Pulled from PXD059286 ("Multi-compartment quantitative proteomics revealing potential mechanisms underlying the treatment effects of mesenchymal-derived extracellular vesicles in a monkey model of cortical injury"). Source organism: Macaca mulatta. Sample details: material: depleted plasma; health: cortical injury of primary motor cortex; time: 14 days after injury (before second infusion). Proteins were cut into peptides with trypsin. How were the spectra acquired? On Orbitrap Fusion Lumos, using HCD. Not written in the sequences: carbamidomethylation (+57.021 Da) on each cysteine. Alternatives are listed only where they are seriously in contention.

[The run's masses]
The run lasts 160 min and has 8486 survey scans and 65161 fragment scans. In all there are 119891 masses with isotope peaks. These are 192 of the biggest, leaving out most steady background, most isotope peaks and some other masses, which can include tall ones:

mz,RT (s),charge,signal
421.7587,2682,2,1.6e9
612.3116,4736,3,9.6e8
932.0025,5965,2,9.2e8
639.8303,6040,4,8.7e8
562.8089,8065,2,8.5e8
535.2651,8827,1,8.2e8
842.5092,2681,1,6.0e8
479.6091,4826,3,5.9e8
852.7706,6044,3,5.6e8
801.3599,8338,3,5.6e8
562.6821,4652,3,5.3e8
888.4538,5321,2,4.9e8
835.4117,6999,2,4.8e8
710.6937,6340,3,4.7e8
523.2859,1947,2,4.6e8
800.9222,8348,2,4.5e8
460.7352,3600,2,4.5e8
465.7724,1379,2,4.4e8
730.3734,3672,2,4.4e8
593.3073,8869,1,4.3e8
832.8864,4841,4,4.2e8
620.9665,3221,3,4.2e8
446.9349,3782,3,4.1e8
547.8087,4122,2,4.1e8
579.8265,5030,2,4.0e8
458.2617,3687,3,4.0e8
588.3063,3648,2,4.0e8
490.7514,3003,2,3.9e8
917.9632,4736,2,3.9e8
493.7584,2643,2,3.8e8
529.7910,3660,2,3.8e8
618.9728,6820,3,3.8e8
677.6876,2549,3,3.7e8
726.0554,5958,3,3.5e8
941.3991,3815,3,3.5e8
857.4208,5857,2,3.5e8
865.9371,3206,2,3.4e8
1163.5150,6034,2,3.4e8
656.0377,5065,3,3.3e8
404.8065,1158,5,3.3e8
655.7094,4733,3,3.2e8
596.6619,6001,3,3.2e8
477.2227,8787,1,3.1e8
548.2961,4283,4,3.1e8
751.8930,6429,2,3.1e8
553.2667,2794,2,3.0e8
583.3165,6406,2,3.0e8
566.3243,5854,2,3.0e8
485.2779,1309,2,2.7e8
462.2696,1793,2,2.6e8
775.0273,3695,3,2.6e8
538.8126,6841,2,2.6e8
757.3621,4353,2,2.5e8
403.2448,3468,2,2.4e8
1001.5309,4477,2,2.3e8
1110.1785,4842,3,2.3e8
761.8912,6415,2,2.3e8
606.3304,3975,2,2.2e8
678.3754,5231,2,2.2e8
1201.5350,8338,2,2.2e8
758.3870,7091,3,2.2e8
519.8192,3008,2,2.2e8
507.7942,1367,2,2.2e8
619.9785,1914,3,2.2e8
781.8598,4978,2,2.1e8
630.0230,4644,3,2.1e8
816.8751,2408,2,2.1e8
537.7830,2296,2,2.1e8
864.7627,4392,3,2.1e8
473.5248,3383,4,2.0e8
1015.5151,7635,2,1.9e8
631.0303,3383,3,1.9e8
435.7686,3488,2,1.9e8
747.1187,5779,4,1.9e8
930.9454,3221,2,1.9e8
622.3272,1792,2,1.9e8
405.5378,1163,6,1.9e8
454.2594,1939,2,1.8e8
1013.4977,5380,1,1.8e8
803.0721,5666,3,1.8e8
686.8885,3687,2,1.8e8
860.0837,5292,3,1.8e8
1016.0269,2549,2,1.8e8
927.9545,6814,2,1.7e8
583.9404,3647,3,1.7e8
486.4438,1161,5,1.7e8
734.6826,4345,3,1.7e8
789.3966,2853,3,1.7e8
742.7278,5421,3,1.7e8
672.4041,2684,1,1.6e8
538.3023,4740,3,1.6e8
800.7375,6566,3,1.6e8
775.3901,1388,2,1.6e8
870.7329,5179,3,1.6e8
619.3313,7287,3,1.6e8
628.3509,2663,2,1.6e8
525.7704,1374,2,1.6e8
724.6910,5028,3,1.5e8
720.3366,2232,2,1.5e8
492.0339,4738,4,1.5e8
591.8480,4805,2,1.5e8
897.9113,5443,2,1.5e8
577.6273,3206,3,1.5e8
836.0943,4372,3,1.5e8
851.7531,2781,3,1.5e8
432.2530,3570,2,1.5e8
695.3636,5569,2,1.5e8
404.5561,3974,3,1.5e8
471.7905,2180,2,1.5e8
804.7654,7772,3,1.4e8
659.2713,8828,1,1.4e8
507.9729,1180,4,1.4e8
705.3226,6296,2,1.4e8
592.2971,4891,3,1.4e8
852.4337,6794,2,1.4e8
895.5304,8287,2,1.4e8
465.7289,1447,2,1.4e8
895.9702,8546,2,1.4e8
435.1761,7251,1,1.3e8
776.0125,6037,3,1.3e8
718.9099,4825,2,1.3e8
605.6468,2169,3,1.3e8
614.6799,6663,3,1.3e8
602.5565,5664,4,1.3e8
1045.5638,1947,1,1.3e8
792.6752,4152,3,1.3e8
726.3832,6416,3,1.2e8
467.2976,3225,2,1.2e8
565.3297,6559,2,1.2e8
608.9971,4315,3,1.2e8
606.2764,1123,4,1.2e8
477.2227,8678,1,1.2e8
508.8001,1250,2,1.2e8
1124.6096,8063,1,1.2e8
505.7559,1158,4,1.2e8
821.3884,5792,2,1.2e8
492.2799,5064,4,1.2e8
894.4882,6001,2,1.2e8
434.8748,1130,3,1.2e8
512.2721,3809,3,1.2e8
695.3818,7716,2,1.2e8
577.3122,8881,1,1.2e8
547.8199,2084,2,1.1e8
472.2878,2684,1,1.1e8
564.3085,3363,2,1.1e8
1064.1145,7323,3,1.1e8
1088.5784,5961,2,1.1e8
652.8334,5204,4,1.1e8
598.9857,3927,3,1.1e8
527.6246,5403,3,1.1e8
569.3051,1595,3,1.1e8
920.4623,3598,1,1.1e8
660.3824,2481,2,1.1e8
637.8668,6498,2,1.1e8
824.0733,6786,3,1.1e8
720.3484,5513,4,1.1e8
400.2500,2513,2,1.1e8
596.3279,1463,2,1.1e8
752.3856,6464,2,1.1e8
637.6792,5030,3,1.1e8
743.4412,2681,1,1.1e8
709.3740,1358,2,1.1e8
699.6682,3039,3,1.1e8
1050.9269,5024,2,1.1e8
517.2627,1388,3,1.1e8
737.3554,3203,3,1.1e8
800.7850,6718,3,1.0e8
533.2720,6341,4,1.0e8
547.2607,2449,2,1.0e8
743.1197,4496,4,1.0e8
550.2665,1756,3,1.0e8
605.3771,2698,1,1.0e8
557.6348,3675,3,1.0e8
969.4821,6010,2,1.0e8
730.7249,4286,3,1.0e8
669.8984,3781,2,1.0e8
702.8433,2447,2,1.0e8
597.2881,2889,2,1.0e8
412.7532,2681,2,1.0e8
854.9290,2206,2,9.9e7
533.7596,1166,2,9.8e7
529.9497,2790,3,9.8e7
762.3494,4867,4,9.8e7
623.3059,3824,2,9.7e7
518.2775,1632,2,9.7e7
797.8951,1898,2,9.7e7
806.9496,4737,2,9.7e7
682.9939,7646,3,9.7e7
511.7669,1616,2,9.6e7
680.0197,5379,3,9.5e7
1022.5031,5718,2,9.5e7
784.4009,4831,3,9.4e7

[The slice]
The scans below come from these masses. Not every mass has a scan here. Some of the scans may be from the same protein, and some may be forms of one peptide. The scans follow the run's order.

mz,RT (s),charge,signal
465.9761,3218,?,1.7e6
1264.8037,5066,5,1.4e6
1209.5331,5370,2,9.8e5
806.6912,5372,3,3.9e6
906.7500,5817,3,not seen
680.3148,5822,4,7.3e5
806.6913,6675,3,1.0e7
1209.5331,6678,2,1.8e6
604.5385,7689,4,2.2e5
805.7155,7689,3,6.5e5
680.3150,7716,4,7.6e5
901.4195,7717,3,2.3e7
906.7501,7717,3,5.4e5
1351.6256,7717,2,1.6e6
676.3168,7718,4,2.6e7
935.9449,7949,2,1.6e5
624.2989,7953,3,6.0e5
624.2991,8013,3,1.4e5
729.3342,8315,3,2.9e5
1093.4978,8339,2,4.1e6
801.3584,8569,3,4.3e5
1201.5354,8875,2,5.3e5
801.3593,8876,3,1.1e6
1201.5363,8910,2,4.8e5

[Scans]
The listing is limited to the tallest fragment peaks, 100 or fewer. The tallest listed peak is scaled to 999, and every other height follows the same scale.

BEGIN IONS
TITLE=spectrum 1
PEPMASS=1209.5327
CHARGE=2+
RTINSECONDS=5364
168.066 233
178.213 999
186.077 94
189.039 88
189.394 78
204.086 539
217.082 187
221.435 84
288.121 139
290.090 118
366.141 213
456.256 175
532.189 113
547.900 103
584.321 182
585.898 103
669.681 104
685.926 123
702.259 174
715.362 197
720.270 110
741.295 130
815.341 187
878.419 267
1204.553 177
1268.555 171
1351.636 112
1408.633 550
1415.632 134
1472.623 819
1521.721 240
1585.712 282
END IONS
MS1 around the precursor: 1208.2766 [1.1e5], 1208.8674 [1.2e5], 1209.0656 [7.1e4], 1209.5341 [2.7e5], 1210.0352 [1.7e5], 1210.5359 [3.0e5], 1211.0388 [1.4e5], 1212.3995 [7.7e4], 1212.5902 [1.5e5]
Proposed peptides:
- SEAEDTSLLGFM[+15.9949]QDYMQHATK	confident
Source protein: Apolipoprotein C-III (EGK_06927, G7NC97)
Marked peaks: 217.082 is b2, 288.121 is b3, 456.256 is y4, 532.189 is b5, 584.321 is y5, 702.259 is b7-H2O, 715.362 is y6, 720.270 is b7, 815.341 is b8-H2O, 878.419 is y7, 1268.555 is y10, 1408.633 is y12-CH4SO, 1415.632 is y11, 1472.623 is y12, 1521.721 is y13-CH4SO, 1585.712 is y13

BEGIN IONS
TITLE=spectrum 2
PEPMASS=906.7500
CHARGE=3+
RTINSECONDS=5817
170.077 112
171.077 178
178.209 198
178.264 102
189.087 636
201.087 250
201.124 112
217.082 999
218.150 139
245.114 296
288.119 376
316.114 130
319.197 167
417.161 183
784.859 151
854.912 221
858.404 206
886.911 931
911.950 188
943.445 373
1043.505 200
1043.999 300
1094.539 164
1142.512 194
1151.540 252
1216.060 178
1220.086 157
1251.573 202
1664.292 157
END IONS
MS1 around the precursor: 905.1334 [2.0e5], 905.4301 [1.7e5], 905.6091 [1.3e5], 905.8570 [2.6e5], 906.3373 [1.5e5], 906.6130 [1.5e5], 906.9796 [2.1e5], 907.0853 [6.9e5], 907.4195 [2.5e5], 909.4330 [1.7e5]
Proposed peptides:
- SEAEDTSLLGFMQDYM[+15.9949]QHATKTAK	likely
- SEAEDTSLLGFM[+15.9949]QDYMQHATKTAK	unlikely
Positional isomers that this scan does not fully resolve.
Source protein: Apolipoprotein C-III (EGK_06927, G7NC97)
Marked peaks, assuming the first: 189.087 is a2, 201.087 is internal-EA, 201.124 is y2-NH3, 217.082 is b2, 218.150 is y2, 288.119 is b3, 316.114 is internal-AED, 319.197 is y3, 417.161 is b4, 784.859 is y13 2+, 854.912 is y15-CH4SO 2+, 858.404 is y14 2+, 886.911 is y15 2+, 943.445 is y16 2+, 1043.505 is y18 2+, 1043.999 is y18 2+ 13C, 1151.540 is y20 2+, 1216.060 is y21 2+, 1251.573 is y22 2+

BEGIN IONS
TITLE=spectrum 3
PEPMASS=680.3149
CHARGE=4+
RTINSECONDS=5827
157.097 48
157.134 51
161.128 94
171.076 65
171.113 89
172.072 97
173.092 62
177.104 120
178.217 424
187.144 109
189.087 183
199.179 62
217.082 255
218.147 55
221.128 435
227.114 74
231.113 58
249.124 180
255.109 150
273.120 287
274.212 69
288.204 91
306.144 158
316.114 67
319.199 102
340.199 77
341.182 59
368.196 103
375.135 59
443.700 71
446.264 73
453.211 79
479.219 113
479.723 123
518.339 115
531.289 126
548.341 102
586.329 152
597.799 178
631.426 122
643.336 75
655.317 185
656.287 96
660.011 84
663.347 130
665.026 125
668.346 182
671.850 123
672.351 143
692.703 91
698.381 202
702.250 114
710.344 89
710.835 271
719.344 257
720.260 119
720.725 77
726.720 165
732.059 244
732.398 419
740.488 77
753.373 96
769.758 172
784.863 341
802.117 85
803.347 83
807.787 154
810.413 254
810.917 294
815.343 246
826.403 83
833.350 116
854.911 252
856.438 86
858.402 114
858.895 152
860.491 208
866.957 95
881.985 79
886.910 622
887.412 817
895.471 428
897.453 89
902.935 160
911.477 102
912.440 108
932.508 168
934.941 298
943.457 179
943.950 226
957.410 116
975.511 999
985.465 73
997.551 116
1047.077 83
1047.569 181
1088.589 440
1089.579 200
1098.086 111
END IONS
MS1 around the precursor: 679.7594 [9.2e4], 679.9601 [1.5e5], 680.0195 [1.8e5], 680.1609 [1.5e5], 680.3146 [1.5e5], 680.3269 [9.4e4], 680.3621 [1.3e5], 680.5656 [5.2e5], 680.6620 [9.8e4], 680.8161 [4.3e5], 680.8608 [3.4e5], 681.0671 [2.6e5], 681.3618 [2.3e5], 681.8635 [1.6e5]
Proposed peptides:
- SEAEDTSLLGFMQDYM[+15.9949]QHATKTAK	confident
Source protein: Apolipoprotein C-III (EGK_06927, G7NC97)
Marked peaks: 189.087 is a2, 217.082 is b2, 218.147 is y2, 316.114 is internal-AED, 319.199 is y3, 375.135 is internal-MQD, 548.341 is y5, 597.799 is y10 2+, 655.317 is y11 2+, 702.250 is b7-H2O, 710.344 is y12-H2O 2+, 710.835 is y12-NH3 2+, 719.344 is y12 2+, 720.260 is b7, 784.863 is y13 2+, 815.343 is b8-H2O, 826.403 is y14-CH4SO 2+, 833.350 is b8, 854.911 is y15-CH4SO 2+, 858.402 is y14 2+, 886.910 is y15 2+, 887.412 is y15 2+ 13C, 934.941 is y16-NH3 2+, 943.457 is y16 2+, 943.950 is y16 2+ 13C, 985.465 is b10-H2O

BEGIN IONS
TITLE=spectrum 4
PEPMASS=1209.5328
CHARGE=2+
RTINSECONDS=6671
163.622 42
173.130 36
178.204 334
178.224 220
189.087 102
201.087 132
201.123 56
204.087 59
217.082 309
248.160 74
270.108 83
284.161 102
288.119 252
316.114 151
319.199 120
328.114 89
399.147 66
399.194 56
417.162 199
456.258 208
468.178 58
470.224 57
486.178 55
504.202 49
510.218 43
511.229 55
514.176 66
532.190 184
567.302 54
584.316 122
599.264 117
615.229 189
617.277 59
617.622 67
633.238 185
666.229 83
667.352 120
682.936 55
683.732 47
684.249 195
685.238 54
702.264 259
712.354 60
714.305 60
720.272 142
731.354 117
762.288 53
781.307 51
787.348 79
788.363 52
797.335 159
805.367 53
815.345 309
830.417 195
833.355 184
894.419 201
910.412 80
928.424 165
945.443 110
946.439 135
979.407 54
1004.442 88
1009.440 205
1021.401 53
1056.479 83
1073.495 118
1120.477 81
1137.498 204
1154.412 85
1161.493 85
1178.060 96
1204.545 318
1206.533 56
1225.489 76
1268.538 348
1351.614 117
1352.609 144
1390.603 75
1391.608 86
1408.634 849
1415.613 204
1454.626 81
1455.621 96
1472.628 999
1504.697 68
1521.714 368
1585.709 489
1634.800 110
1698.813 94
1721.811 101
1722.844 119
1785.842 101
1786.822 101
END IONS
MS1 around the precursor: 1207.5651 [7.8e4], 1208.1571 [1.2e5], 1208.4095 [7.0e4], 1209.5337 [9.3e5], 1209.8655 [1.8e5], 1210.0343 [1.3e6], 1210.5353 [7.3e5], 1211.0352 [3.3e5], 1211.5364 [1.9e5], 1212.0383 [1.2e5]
Same precursor as scan 1, but 22 min later. A modification may sit on another residue here, which would move the fragments between the two sites. The peaks in common include that scan's b5, b7, y4, y5, y10, y11, y12 and y13.
Proposed peptides:
- SEAEDTSLLGFMQDYM[+15.9949]QHATK	confident
Source protein: Apolipoprotein C-III (EGK_06927, G7NC97)
Marked peaks: 173.130 is internal-SL-CO, 189.087 is a2, 201.087 is internal-EA, 201.123 is internal-SL, 217.082 is b2, 248.160 is y2, 270.108 is b3-H2O, 288.119 is b3, 316.114 is internal-AED, 319.199 is y3, 399.147 is b4-H2O, 417.162 is b4, 456.258 is y4, 514.176 is b5-H2O, 532.190 is b5, 584.316 is y5, 615.229 is b6-H2O, 633.238 is b6, 667.352 is y6-CH4SO, 702.264 is b7-H2O, 720.272 is b7, 731.354 is y6, 815.345 is b8-H2O, 830.417 is y7-CH4SO, 833.355 is b8, 894.419 is y7, 928.424 is b9-H2O, 945.443 is y8-CH4SO, 946.439 is b9, 1009.440 is y8, 1120.477 is y9-NH3, 1137.498 is y9, 1204.545 is y10-CH4SO, 1268.538 is y10, 1351.614 is y11-CH4SO, 1352.609 is y11-CH4SO 13C, 1391.608 is b13-H2O, 1408.634 is y12-CH4SO, 1415.613 is y11, 1454.626 is y12-H2O, 1455.621 is y12-NH3, 1472.628 is y12, 1521.714 is y13-CH4SO, 1585.709 is y13, 1634.800 is y14-CH4SO, 1698.813 is y14, 1785.842 is y15

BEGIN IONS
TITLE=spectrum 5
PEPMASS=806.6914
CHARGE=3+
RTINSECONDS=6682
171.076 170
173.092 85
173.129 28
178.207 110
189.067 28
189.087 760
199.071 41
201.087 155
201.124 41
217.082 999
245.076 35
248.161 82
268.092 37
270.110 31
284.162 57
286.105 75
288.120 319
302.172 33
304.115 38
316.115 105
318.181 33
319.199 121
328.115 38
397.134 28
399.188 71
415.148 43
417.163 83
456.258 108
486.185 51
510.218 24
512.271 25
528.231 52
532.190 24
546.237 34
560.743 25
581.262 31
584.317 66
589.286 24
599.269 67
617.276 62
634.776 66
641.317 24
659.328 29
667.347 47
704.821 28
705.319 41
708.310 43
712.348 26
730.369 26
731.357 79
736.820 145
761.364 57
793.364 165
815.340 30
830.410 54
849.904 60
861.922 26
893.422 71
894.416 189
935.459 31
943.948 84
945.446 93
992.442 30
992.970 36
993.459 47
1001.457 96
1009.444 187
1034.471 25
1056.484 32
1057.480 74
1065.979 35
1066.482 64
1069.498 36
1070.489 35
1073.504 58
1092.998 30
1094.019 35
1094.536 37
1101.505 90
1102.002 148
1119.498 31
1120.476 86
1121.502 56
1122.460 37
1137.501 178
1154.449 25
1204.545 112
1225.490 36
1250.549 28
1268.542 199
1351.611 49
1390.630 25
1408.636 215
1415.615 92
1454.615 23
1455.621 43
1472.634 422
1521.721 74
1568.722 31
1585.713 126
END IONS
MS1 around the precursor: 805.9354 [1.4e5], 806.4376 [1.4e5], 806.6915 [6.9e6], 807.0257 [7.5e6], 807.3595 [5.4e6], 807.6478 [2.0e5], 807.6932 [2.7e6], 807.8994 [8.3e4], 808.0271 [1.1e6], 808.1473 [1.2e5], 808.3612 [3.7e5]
Same neutral mass as scan 4, at another charge and at about the same time. Shared peaks include that scan's y6, y7, y8, y9, y10, y11, y12 and y13.
Proposed peptides:
- SEAEDTSLLGFMQDYM[+15.9949]QHATK	confident
Source protein: Apolipoprotein C-III (EGK_06927, G7NC97)
Marked peaks: 173.092 is internal-AT, 173.129 is internal-SL-CO, 189.087 is a2, 199.071 is b2-H2O, 201.087 is internal-EA, 201.124 is internal-SL, 217.082 is b2, 245.076 is internal-ED, 248.161 is y2, 270.110 is b3-H2O, 286.105 is internal-DTS-H2O, 288.120 is b3, 302.172 is y3-NH3, 304.115 is internal-DTS, 316.115 is internal-AED, 318.181 is internal-LGF, 319.199 is y3, 417.163 is b4, 456.258 is y4, 532.190 is b5, 560.743 is y9-NH3 2+, 584.317 is y5, 634.776 is y10 2+, 704.821 is y12-CH4SO 2+, 705.319 is y12-CH4SO 2+ 13C, 708.310 is y11 2+, 731.357 is y6, 736.820 is y12 2+, 761.364 is y13-CH4SO 2+, 793.364 is y13 2+, 815.340 is b8-H2O, 849.904 is y14 2+, 893.422 is y15 2+, 894.416 is y7, 943.948 is y16 2+, 945.446 is y8-CH4SO, 1001.457 is y17 2+, 1009.444 is y8, 1065.979 is y18 2+, 1066.482 is y18 2+ 13C, 1069.498 is y19-CH4SO 2+, 1073.504 is y9-CH4SO, 1101.505 is y19 2+, 1102.002 is y19 2+ 13C, 1119.498 is y9-H2O, 1120.476 is y9-NH3, 1137.501 is y9, 1204.545 is y10-CH4SO, 1268.542 is y10, 1351.611 is y11-CH4SO, 1408.636 is y12-CH4SO, 1415.615 is y11, 1454.615 is y12-H2O, 1472.634 is y12, 1521.721 is y13-CH4SO, 1585.713 is y13

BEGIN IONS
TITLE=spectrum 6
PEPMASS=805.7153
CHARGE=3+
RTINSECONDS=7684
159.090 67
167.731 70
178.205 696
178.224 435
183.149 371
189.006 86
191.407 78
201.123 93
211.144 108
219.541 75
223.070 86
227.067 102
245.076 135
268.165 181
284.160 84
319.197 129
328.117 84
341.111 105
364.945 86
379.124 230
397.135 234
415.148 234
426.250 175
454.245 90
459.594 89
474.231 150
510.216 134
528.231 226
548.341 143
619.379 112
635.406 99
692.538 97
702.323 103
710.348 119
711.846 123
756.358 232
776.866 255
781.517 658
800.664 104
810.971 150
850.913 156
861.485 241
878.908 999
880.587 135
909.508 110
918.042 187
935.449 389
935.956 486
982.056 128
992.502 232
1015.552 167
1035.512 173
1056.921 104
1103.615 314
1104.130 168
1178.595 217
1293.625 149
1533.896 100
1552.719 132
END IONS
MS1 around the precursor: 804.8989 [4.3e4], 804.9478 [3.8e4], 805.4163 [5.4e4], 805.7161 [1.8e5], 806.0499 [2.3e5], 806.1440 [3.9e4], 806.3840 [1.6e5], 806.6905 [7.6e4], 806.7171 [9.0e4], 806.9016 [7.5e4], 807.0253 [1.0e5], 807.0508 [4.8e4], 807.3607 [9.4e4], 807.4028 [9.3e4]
Proposed peptides:
- EDTSLLGFMQDYMQHATKTAK	confident
Source protein: Apolipoprotein C-III (EGK_06927, G7NC97)
Marked peaks: 201.123 is y2-NH3, 227.067 is b2-H2O, 245.076 is b2, 319.197 is y3, 328.117 is b3-H2O, 415.148 is b4-H2O, 528.231 is b5-H2O, 548.341 is y5, 619.379 is y6, 776.866 is y13 2+, 878.908 is y15 2+, 935.449 is y16 2+, 935.956 is y16 2+ 13C, 1035.512 is y18 2+, 1178.595 is y10, 1293.625 is y11, 1552.719 is y13

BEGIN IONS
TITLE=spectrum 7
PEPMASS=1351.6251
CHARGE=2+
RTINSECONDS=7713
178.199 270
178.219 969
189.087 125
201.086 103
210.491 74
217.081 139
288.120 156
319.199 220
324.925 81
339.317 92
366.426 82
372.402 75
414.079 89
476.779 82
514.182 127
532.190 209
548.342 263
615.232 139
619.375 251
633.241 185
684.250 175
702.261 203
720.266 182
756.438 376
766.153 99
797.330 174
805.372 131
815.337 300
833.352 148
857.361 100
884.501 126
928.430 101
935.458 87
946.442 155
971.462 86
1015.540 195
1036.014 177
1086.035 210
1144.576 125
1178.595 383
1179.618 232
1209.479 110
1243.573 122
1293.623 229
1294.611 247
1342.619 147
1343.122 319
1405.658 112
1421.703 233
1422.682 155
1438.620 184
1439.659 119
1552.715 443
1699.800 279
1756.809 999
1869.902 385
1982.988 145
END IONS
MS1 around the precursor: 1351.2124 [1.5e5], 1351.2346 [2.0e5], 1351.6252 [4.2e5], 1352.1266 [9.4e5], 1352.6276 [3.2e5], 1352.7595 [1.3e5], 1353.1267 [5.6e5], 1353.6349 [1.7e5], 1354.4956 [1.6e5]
Compared with scan 3, the neutral mass is about 15.99 Da lighter. Recurring here: that scan's b2, b7, b8, y3 and y5. Shifted by that mass, divided by the ion's charge: scan 3's y16 2+ to 935.458.
Proposed peptides:
- SEAEDTSLLGFMQDYMQHATKTAK	confident
Source protein: Apolipoprotein C-III (EGK_06927, G7NC97)
Marked peaks: 189.087 is a2, 201.086 is internal-EA, 217.081 is b2, 288.120 is b3, 319.199 is y3, 514.182 is b5-H2O, 532.190 is b5, 548.342 is y5, 615.232 is b6-H2O, 619.375 is y6, 633.241 is b6, 702.261 is b7-H2O, 720.266 is b7, 756.438 is y7, 815.337 is b8-H2O, 833.352 is b8, 884.501 is y8, 928.430 is b9-H2O, 935.458 is y16 2+, 946.442 is b9, 1015.540 is y9, 1086.035 is y19 2+, 1178.595 is y10, 1243.573 is y22 2+, 1293.623 is y11, 1342.619 is parent-H2O 2+, 1343.122 is parent-NH3 2+, 1421.703 is y12, 1552.715 is y13, 1699.800 is y14, 1756.809 is y15, 1869.902 is y16, 1982.988 is y17

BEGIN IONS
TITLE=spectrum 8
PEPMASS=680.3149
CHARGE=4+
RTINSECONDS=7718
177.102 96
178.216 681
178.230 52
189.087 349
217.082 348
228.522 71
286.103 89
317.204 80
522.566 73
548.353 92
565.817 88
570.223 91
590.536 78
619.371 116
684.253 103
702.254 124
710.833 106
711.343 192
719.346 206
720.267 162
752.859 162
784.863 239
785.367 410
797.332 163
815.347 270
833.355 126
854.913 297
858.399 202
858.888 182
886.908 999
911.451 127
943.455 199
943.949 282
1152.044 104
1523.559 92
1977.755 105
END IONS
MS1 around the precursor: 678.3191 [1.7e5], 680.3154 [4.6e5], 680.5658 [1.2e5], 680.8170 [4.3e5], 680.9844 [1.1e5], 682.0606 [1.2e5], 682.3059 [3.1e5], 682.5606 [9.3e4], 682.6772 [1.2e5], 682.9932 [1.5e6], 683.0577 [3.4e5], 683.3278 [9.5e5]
The same precursor as scan 3, but 32 min later. Recurring here: scan 3's b2, b7, b8, y12 2+, y13 2+, y14 2+, y15 2+ and y16 2+.
Proposed peptides:
- SEAEDTSLLGFMQDYM[+15.9949]QHATKTAK	likely
- SEAEDTSLLGFM[+15.9949]QDYMQHATKTAK	unlikely
Positional isomers that this scan does not fully resolve.
Source protein: Apolipoprotein C-III (EGK_06927, G7NC97)
Marked peaks, assuming the first: 189.087 is a2, 217.082 is b2, 619.371 is y6, 702.254 is b7-H2O, 710.833 is y12-NH3 2+, 719.346 is y12 2+, 720.267 is b7, 784.863 is y13 2+, 785.367 is y13 2+ 13C, 815.347 is b8-H2O, 833.355 is b8, 854.913 is y15-CH4SO 2+, 858.399 is y14 2+, 886.908 is y15 2+, 911.451 is y16-CH4SO 2+, 943.455 is y16 2+, 943.949 is y16 2+ 13C

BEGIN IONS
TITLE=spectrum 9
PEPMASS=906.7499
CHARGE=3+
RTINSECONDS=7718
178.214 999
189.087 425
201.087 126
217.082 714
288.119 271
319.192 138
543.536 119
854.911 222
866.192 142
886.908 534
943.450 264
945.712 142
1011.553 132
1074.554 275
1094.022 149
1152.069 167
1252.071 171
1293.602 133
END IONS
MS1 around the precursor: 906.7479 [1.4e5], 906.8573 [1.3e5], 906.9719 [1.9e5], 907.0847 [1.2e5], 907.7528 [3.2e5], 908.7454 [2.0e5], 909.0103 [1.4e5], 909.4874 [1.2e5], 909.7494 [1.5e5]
The same neutral mass as scan 3, in a different charge state, but 32 min later. The peaks in common include scan 3's b2, y15 2+ and y16 2+.
Proposed peptides:
- SEAEDTSLLGFMQDYM[+15.9949]QHATKTAK	possible
- SEAEDTSLLGFM[+15.9949]QDYMQHATKTAK	unlikely
Positional isomers that this scan does not fully resolve.
Source protein: Apolipoprotein C-III (EGK_06927, G7NC97)
Marked peaks, assuming the first: 189.087 is a2, 201.087 is internal-EA, 217.082 is b2, 288.119 is b3, 854.911 is y15-CH4SO 2+, 886.908 is y15 2+, 943.450 is y16 2+, 1094.022 is y19 2+

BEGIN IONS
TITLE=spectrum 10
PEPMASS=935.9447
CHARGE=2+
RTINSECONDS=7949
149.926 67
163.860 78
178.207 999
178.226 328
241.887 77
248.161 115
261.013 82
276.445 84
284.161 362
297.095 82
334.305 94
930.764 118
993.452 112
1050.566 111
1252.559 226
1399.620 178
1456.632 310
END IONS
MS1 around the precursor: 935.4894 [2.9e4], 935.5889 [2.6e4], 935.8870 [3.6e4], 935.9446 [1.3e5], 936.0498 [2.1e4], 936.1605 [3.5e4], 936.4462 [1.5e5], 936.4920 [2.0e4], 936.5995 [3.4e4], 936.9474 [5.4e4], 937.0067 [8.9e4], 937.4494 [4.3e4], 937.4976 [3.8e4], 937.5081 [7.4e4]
Proposed peptides:
- TSLLGFMQDYMQHATK	probable
Source protein: Apolipoprotein C-III (EGK_06927, G7NC97)
Marked peaks: 248.161 is y2, 284.161 is b3-H2O, 993.452 is b9, 1252.559 is y10, 1399.620 is y11, 1456.632 is y12

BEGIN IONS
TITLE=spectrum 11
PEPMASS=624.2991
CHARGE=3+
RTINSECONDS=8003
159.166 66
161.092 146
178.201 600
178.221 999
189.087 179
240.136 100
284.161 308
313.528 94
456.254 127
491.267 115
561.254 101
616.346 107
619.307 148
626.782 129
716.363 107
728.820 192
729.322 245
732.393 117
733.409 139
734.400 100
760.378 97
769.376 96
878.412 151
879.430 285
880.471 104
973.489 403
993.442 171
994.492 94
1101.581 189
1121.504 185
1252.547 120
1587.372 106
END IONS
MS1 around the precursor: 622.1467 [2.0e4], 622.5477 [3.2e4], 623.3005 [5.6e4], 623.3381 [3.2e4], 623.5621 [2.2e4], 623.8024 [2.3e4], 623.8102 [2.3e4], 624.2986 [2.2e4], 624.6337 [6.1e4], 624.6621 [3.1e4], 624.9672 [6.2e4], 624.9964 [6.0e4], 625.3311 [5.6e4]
Proposed peptides:
- TSLLGFMQDYMQHATK	probable
Source protein: Apolipoprotein C-III (EGK_06927, G7NC97)
Marked peaks: 161.092 is a2, 189.087 is b2, 284.161 is b3-H2O, 456.254 is y4, 561.254 is y9 2+, 626.782 is y10 2+, 728.820 is y12 2+, 729.322 is y12 2+ 13C, 878.412 is y7, 993.442 is y8, 1121.504 is y9, 1252.547 is y10

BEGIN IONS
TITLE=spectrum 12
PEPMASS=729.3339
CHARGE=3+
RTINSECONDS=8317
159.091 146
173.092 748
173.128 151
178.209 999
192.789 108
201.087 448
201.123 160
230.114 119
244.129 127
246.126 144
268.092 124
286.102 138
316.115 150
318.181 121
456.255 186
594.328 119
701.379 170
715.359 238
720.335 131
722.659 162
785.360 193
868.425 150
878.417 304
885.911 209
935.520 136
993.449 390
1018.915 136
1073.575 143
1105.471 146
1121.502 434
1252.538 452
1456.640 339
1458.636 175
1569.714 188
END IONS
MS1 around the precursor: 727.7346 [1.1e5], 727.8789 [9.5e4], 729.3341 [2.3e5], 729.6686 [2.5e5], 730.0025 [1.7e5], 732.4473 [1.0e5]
Against scan 11, this peptide measures about 315.10 Da heavier. Recurring here: that scan's y4, y7, y8, y9 and y10.
Proposed peptides:
- AEDTSLLGFMQDYMQHATK	confident
Source protein: Apolipoprotein C-III (EGK_06927, G7NC97)
Marked peaks: 173.092 is a2, 173.128 is internal-SL-CO, 201.087 is b2, 201.123 is internal-SL, 316.115 is b3, 318.181 is internal-LGF, 456.255 is y4, 715.359 is y6, 785.360 is y13 2+, 878.417 is y7, 993.449 is y8, 1121.502 is y9, 1252.538 is y10, 1456.640 is y12, 1569.714 is y13

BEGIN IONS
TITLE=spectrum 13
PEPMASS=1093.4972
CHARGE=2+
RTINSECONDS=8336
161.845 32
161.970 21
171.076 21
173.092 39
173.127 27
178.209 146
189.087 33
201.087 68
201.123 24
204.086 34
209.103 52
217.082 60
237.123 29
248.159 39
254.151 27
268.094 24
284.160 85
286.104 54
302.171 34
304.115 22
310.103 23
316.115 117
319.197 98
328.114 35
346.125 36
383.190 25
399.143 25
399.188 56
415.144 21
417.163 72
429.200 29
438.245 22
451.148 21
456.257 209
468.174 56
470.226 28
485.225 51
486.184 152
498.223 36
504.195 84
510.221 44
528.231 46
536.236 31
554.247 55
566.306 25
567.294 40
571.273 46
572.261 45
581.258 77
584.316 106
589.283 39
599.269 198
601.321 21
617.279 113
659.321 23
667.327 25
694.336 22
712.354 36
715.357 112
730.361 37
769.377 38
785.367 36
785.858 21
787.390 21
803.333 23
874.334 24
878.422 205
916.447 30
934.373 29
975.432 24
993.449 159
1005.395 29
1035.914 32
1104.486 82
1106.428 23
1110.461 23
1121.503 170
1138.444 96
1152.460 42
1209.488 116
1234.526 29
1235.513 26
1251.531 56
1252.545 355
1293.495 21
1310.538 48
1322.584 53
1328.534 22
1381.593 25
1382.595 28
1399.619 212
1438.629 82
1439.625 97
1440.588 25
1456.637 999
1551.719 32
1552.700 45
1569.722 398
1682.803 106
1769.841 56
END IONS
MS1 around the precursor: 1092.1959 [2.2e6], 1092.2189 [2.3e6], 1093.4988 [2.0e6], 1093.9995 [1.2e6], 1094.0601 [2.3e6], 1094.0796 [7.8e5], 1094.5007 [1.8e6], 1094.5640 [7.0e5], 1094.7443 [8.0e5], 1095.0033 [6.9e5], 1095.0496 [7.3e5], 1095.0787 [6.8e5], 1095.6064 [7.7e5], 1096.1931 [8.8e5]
The same neutral mass as scan 12, at another charge and at about the same time. Recurring here: scan 12's y6, y7, y8, y9, y10, y12, y13 and y13 2+.
Proposed peptides:
- AEDTSLLGFMQDYMQHATK	confident
Source protein: Apolipoprotein C-III (EGK_06927, G7NC97)
Marked peaks: 171.076 is internal-TS-H2O, 173.092 is a2, 173.127 is internal-SL-CO, 189.087 is internal-TS, 201.087 is b2, 201.123 is internal-SL, 209.103 is internal-HA, 217.082 is internal-DT, 248.159 is y2, 286.104 is internal-DTS-H2O, 302.171 is y3-NH3, 304.115 is internal-DTS, 316.115 is b3, 319.197 is y3, 328.114 is internal-EDT-H2O, 346.125 is internal-EDT, 417.163 is b4, 438.245 is y4-H2O, 456.257 is y4, 486.184 is b5-H2O, 504.195 is b5, 566.306 is y5-H2O, 567.294 is y5-NH3, 584.316 is y5, 589.283 is a6, 599.269 is b6-H2O, 617.279 is b6, 712.354 is b7-H2O, 715.357 is y6, 730.361 is b7, 769.377 is b8-H2O, 785.367 is y13 2+, 787.390 is b8, 878.422 is y7, 916.447 is b9-H2O, 975.432 is y8-H2O, 993.449 is y8, 1104.486 is y9-NH3, 1121.503 is y9, 1234.526 is y10-H2O, 1235.513 is y10-NH3, 1252.545 is y10, 1381.593 is y11-H2O, 1382.595 is y11-NH3, 1399.619 is y11, 1438.629 is y12-H2O, 1439.625 is y12-H2O 13C, 1456.637 is y12, 1551.719 is y13-H2O, 1552.700 is y13-NH3, 1569.722 is y13, 1682.803 is y14, 1769.841 is y15

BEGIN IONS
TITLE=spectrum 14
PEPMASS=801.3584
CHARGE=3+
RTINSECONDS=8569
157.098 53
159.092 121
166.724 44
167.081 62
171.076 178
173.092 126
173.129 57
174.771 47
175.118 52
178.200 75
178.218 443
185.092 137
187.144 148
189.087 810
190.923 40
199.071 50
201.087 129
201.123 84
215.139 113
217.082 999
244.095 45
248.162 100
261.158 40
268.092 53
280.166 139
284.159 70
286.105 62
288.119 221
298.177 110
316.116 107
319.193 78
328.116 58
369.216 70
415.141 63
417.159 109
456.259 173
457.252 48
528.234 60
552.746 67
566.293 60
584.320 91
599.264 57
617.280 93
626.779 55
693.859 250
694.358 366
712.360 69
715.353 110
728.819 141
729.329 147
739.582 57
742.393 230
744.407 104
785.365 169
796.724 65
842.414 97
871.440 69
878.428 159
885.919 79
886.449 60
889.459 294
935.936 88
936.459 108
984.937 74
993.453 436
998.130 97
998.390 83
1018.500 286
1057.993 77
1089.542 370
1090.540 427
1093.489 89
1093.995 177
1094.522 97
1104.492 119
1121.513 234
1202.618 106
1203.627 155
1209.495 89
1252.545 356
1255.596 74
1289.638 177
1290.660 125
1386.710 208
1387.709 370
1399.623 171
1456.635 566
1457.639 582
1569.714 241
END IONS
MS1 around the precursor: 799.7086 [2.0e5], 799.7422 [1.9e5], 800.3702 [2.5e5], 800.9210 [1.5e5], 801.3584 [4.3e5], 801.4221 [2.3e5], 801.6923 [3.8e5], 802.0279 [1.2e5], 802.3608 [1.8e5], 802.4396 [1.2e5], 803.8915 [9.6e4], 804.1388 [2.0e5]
Compared with scan 1, the neutral mass is about 16.00 Da lighter. The peaks in common include scan 1's b2, b3, y4, y5, y6 and y7. Shifted by that mass: that scan's y10 to 1252.545, y11 to 1399.623, y12 to 1456.635, y13 to 1569.714.
Proposed peptides:
- SEAEDTSLLGFMQDYMQHATK	confident
Source protein: Apolipoprotein C-III (EGK_06927, G7NC97)
Marked peaks: 173.092 is internal-AT, 173.129 is internal-SL-CO, 189.087 is a2, 199.071 is b2-H2O, 201.087 is internal-EA, 201.123 is internal-SL, 217.082 is b2, 248.162 is y2, 288.119 is b3, 316.116 is internal-AED, 319.193 is y3, 417.159 is b4, 456.259 is y4, 552.746 is y9-NH3 2+, 566.293 is y5-H2O, 584.320 is y5, 626.779 is y10 2+, 715.353 is y6, 728.819 is y12 2+, 785.365 is y13 2+, 878.428 is y7, 935.936 is y16 2+, 984.937 is y17-NH3 2+, 993.453 is y8, 1057.993 is y18 2+, 1093.489 is y19 2+, 1093.995 is y19 2+ 13C, 1104.492 is y9-NH3, 1121.513 is y9, 1252.545 is y10, 1399.623 is y11, 1456.635 is y12, 1457.639 is y12 13C, 1569.714 is y13

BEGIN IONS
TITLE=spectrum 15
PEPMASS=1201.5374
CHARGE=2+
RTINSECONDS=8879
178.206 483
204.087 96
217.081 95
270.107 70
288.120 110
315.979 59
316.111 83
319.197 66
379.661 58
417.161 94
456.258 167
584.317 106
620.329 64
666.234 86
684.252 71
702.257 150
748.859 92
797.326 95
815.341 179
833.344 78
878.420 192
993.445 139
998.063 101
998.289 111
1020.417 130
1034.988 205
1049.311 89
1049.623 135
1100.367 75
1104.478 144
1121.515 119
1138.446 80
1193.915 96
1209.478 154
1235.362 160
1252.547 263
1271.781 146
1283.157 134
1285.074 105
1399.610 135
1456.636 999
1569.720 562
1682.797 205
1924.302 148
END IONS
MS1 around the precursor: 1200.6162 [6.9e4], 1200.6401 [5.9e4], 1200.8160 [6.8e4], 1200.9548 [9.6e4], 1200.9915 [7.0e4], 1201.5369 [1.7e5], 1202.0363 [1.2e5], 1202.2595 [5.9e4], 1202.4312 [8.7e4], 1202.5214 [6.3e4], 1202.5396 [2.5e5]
The same neutral mass as scan 14, in a different charge state, but 5 min later. The peaks in common include scan 14's y5, y7, y8, y9, y10, y11, y12 and y13.
Proposed peptides:
- SEAEDTSLLGFMQDYMQHATK	confident
Source protein: Apolipoprotein C-III (EGK_06927, G7NC97)
Marked peaks: 217.081 is b2, 270.107 is b3-H2O, 288.120 is b3, 316.111 is internal-AED, 319.197 is y3, 417.161 is b4, 456.258 is y4, 584.317 is y5, 702.257 is b7-H2O, 815.341 is b8-H2O, 833.344 is b8, 878.420 is y7, 993.445 is y8, 1104.478 is y9-NH3, 1121.515 is y9, 1252.547 is y10, 1399.610 is y11, 1456.636 is y12, 1569.720 is y13, 1682.797 is y14

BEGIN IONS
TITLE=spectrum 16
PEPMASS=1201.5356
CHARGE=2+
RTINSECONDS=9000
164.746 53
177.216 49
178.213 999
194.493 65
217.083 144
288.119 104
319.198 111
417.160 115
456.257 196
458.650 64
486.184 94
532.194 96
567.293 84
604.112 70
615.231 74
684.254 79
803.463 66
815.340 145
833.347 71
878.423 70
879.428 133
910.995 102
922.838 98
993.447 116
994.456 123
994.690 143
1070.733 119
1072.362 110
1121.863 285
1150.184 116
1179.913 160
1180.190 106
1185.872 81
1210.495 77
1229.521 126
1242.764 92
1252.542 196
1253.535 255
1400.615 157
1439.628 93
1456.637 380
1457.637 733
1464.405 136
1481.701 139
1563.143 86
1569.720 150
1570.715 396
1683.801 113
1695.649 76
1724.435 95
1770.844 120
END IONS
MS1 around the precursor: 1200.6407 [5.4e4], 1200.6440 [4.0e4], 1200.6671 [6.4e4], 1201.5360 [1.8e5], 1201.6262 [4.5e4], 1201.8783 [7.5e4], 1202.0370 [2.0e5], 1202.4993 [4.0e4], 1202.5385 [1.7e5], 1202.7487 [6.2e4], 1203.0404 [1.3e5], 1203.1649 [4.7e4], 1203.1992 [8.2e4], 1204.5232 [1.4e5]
The same neutral mass as scan 14, at another charge, but 7 min later. The peaks in common include that scan's b4, y3, y4, y7, y8, y10, y12 and y13.
Proposed peptides:
- SEAEDTSLLGFMQDYMQHATK	confident
Source protein: Apolipoprotein C-III (EGK_06927, G7NC97)
Marked peaks: 217.083 is b2, 288.119 is b3, 319.198 is y3, 417.160 is b4, 456.257 is y4, 532.194 is b5, 567.293 is y5-NH3, 615.231 is b6-H2O, 815.340 is b8-H2O, 833.347 is b8, 878.423 is y7, 993.447 is y8, 994.456 is y8 13C, 1252.542 is y10, 1253.535 is y10 13C, 1439.628 is y12-NH3, 1456.637 is y12, 1569.720 is y13

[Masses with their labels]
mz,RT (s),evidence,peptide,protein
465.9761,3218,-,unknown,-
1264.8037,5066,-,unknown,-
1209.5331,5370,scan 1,SEAEDTSLLGFM[+15.9949]QDYMQHATK,Apolipoprotein C-III (G7NC97)
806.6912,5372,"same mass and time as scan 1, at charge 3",SEAEDTSLLGFM[+15.9949]QDYMQHATK,Apolipoprotein C-III (G7NC97)
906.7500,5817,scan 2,SEAEDTSLLGFMQDYM[+15.9949]QHATKTAK (site uncertain),Apolipoprotein C-III (G7NC97)
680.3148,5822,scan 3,SEAEDTSLLGFMQDYM[+15.9949]QHATKTAK,Apolipoprotein C-III (G7NC97)
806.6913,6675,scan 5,SEAEDTSLLGFMQDYM[+15.9949]QHATK,Apolipoprotein C-III (G7NC97)
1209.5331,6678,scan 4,SEAEDTSLLGFMQDYM[+15.9949]QHATK,Apolipoprotein C-III (G7NC97)
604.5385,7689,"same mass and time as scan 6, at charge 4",EDTSLLGFMQDYMQHATKTAK,Apolipoprotein C-III (G7NC97)
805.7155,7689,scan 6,EDTSLLGFMQDYMQHATKTAK,Apolipoprotein C-III (G7NC97)
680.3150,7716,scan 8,SEAEDTSLLGFMQDYM[+15.9949]QHATKTAK (site uncertain),Apolipoprotein C-III (G7NC97)
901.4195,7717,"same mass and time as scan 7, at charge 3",SEAEDTSLLGFMQDYMQHATKTAK,Apolipoprotein C-III (G7NC97)
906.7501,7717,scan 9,SEAEDTSLLGFMQDYM[+15.9949]QHATKTAK (site uncertain),Apolipoprotein C-III (G7NC97)
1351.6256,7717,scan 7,SEAEDTSLLGFMQDYMQHATKTAK,Apolipoprotein C-III (G7NC97)
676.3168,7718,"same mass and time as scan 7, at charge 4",SEAEDTSLLGFMQDYMQHATKTAK,Apolipoprotein C-III (G7NC97)
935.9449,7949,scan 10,TSLLGFMQDYMQHATK,Apolipoprotein C-III (G7NC97)
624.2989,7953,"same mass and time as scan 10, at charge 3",TSLLGFMQDYMQHATK,Apolipoprotein C-III (G7NC97)
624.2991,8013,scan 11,TSLLGFMQDYMQHATK,Apolipoprotein C-III (G7NC97)
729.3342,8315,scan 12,AEDTSLLGFMQDYMQHATK,Apolipoprotein C-III (G7NC97)
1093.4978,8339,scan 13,AEDTSLLGFMQDYMQHATK,Apolipoprotein C-III (G7NC97)
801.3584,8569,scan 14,SEAEDTSLLGFMQDYMQHATK,Apolipoprotein C-III (G7NC97)
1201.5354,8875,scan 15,SEAEDTSLLGFMQDYMQHATK,Apolipoprotein C-III (G7NC97)
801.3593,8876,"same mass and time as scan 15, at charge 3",SEAEDTSLLGFMQDYMQHATK,Apolipoprotein C-III (G7NC97)
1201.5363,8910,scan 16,SEAEDTSLLGFMQDYMQHATK,Apolipoprotein C-III (G7NC97)

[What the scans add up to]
- Scans 1, 2, 3, 4, 5, 6, 7, 8, 9, 10, 11, 12, 13, 14, 15 and 16: 5 peptides of Apolipoprotein C-III (EGK_06927, G7NC97). These scans cover residues 39-62 of its 117 residues.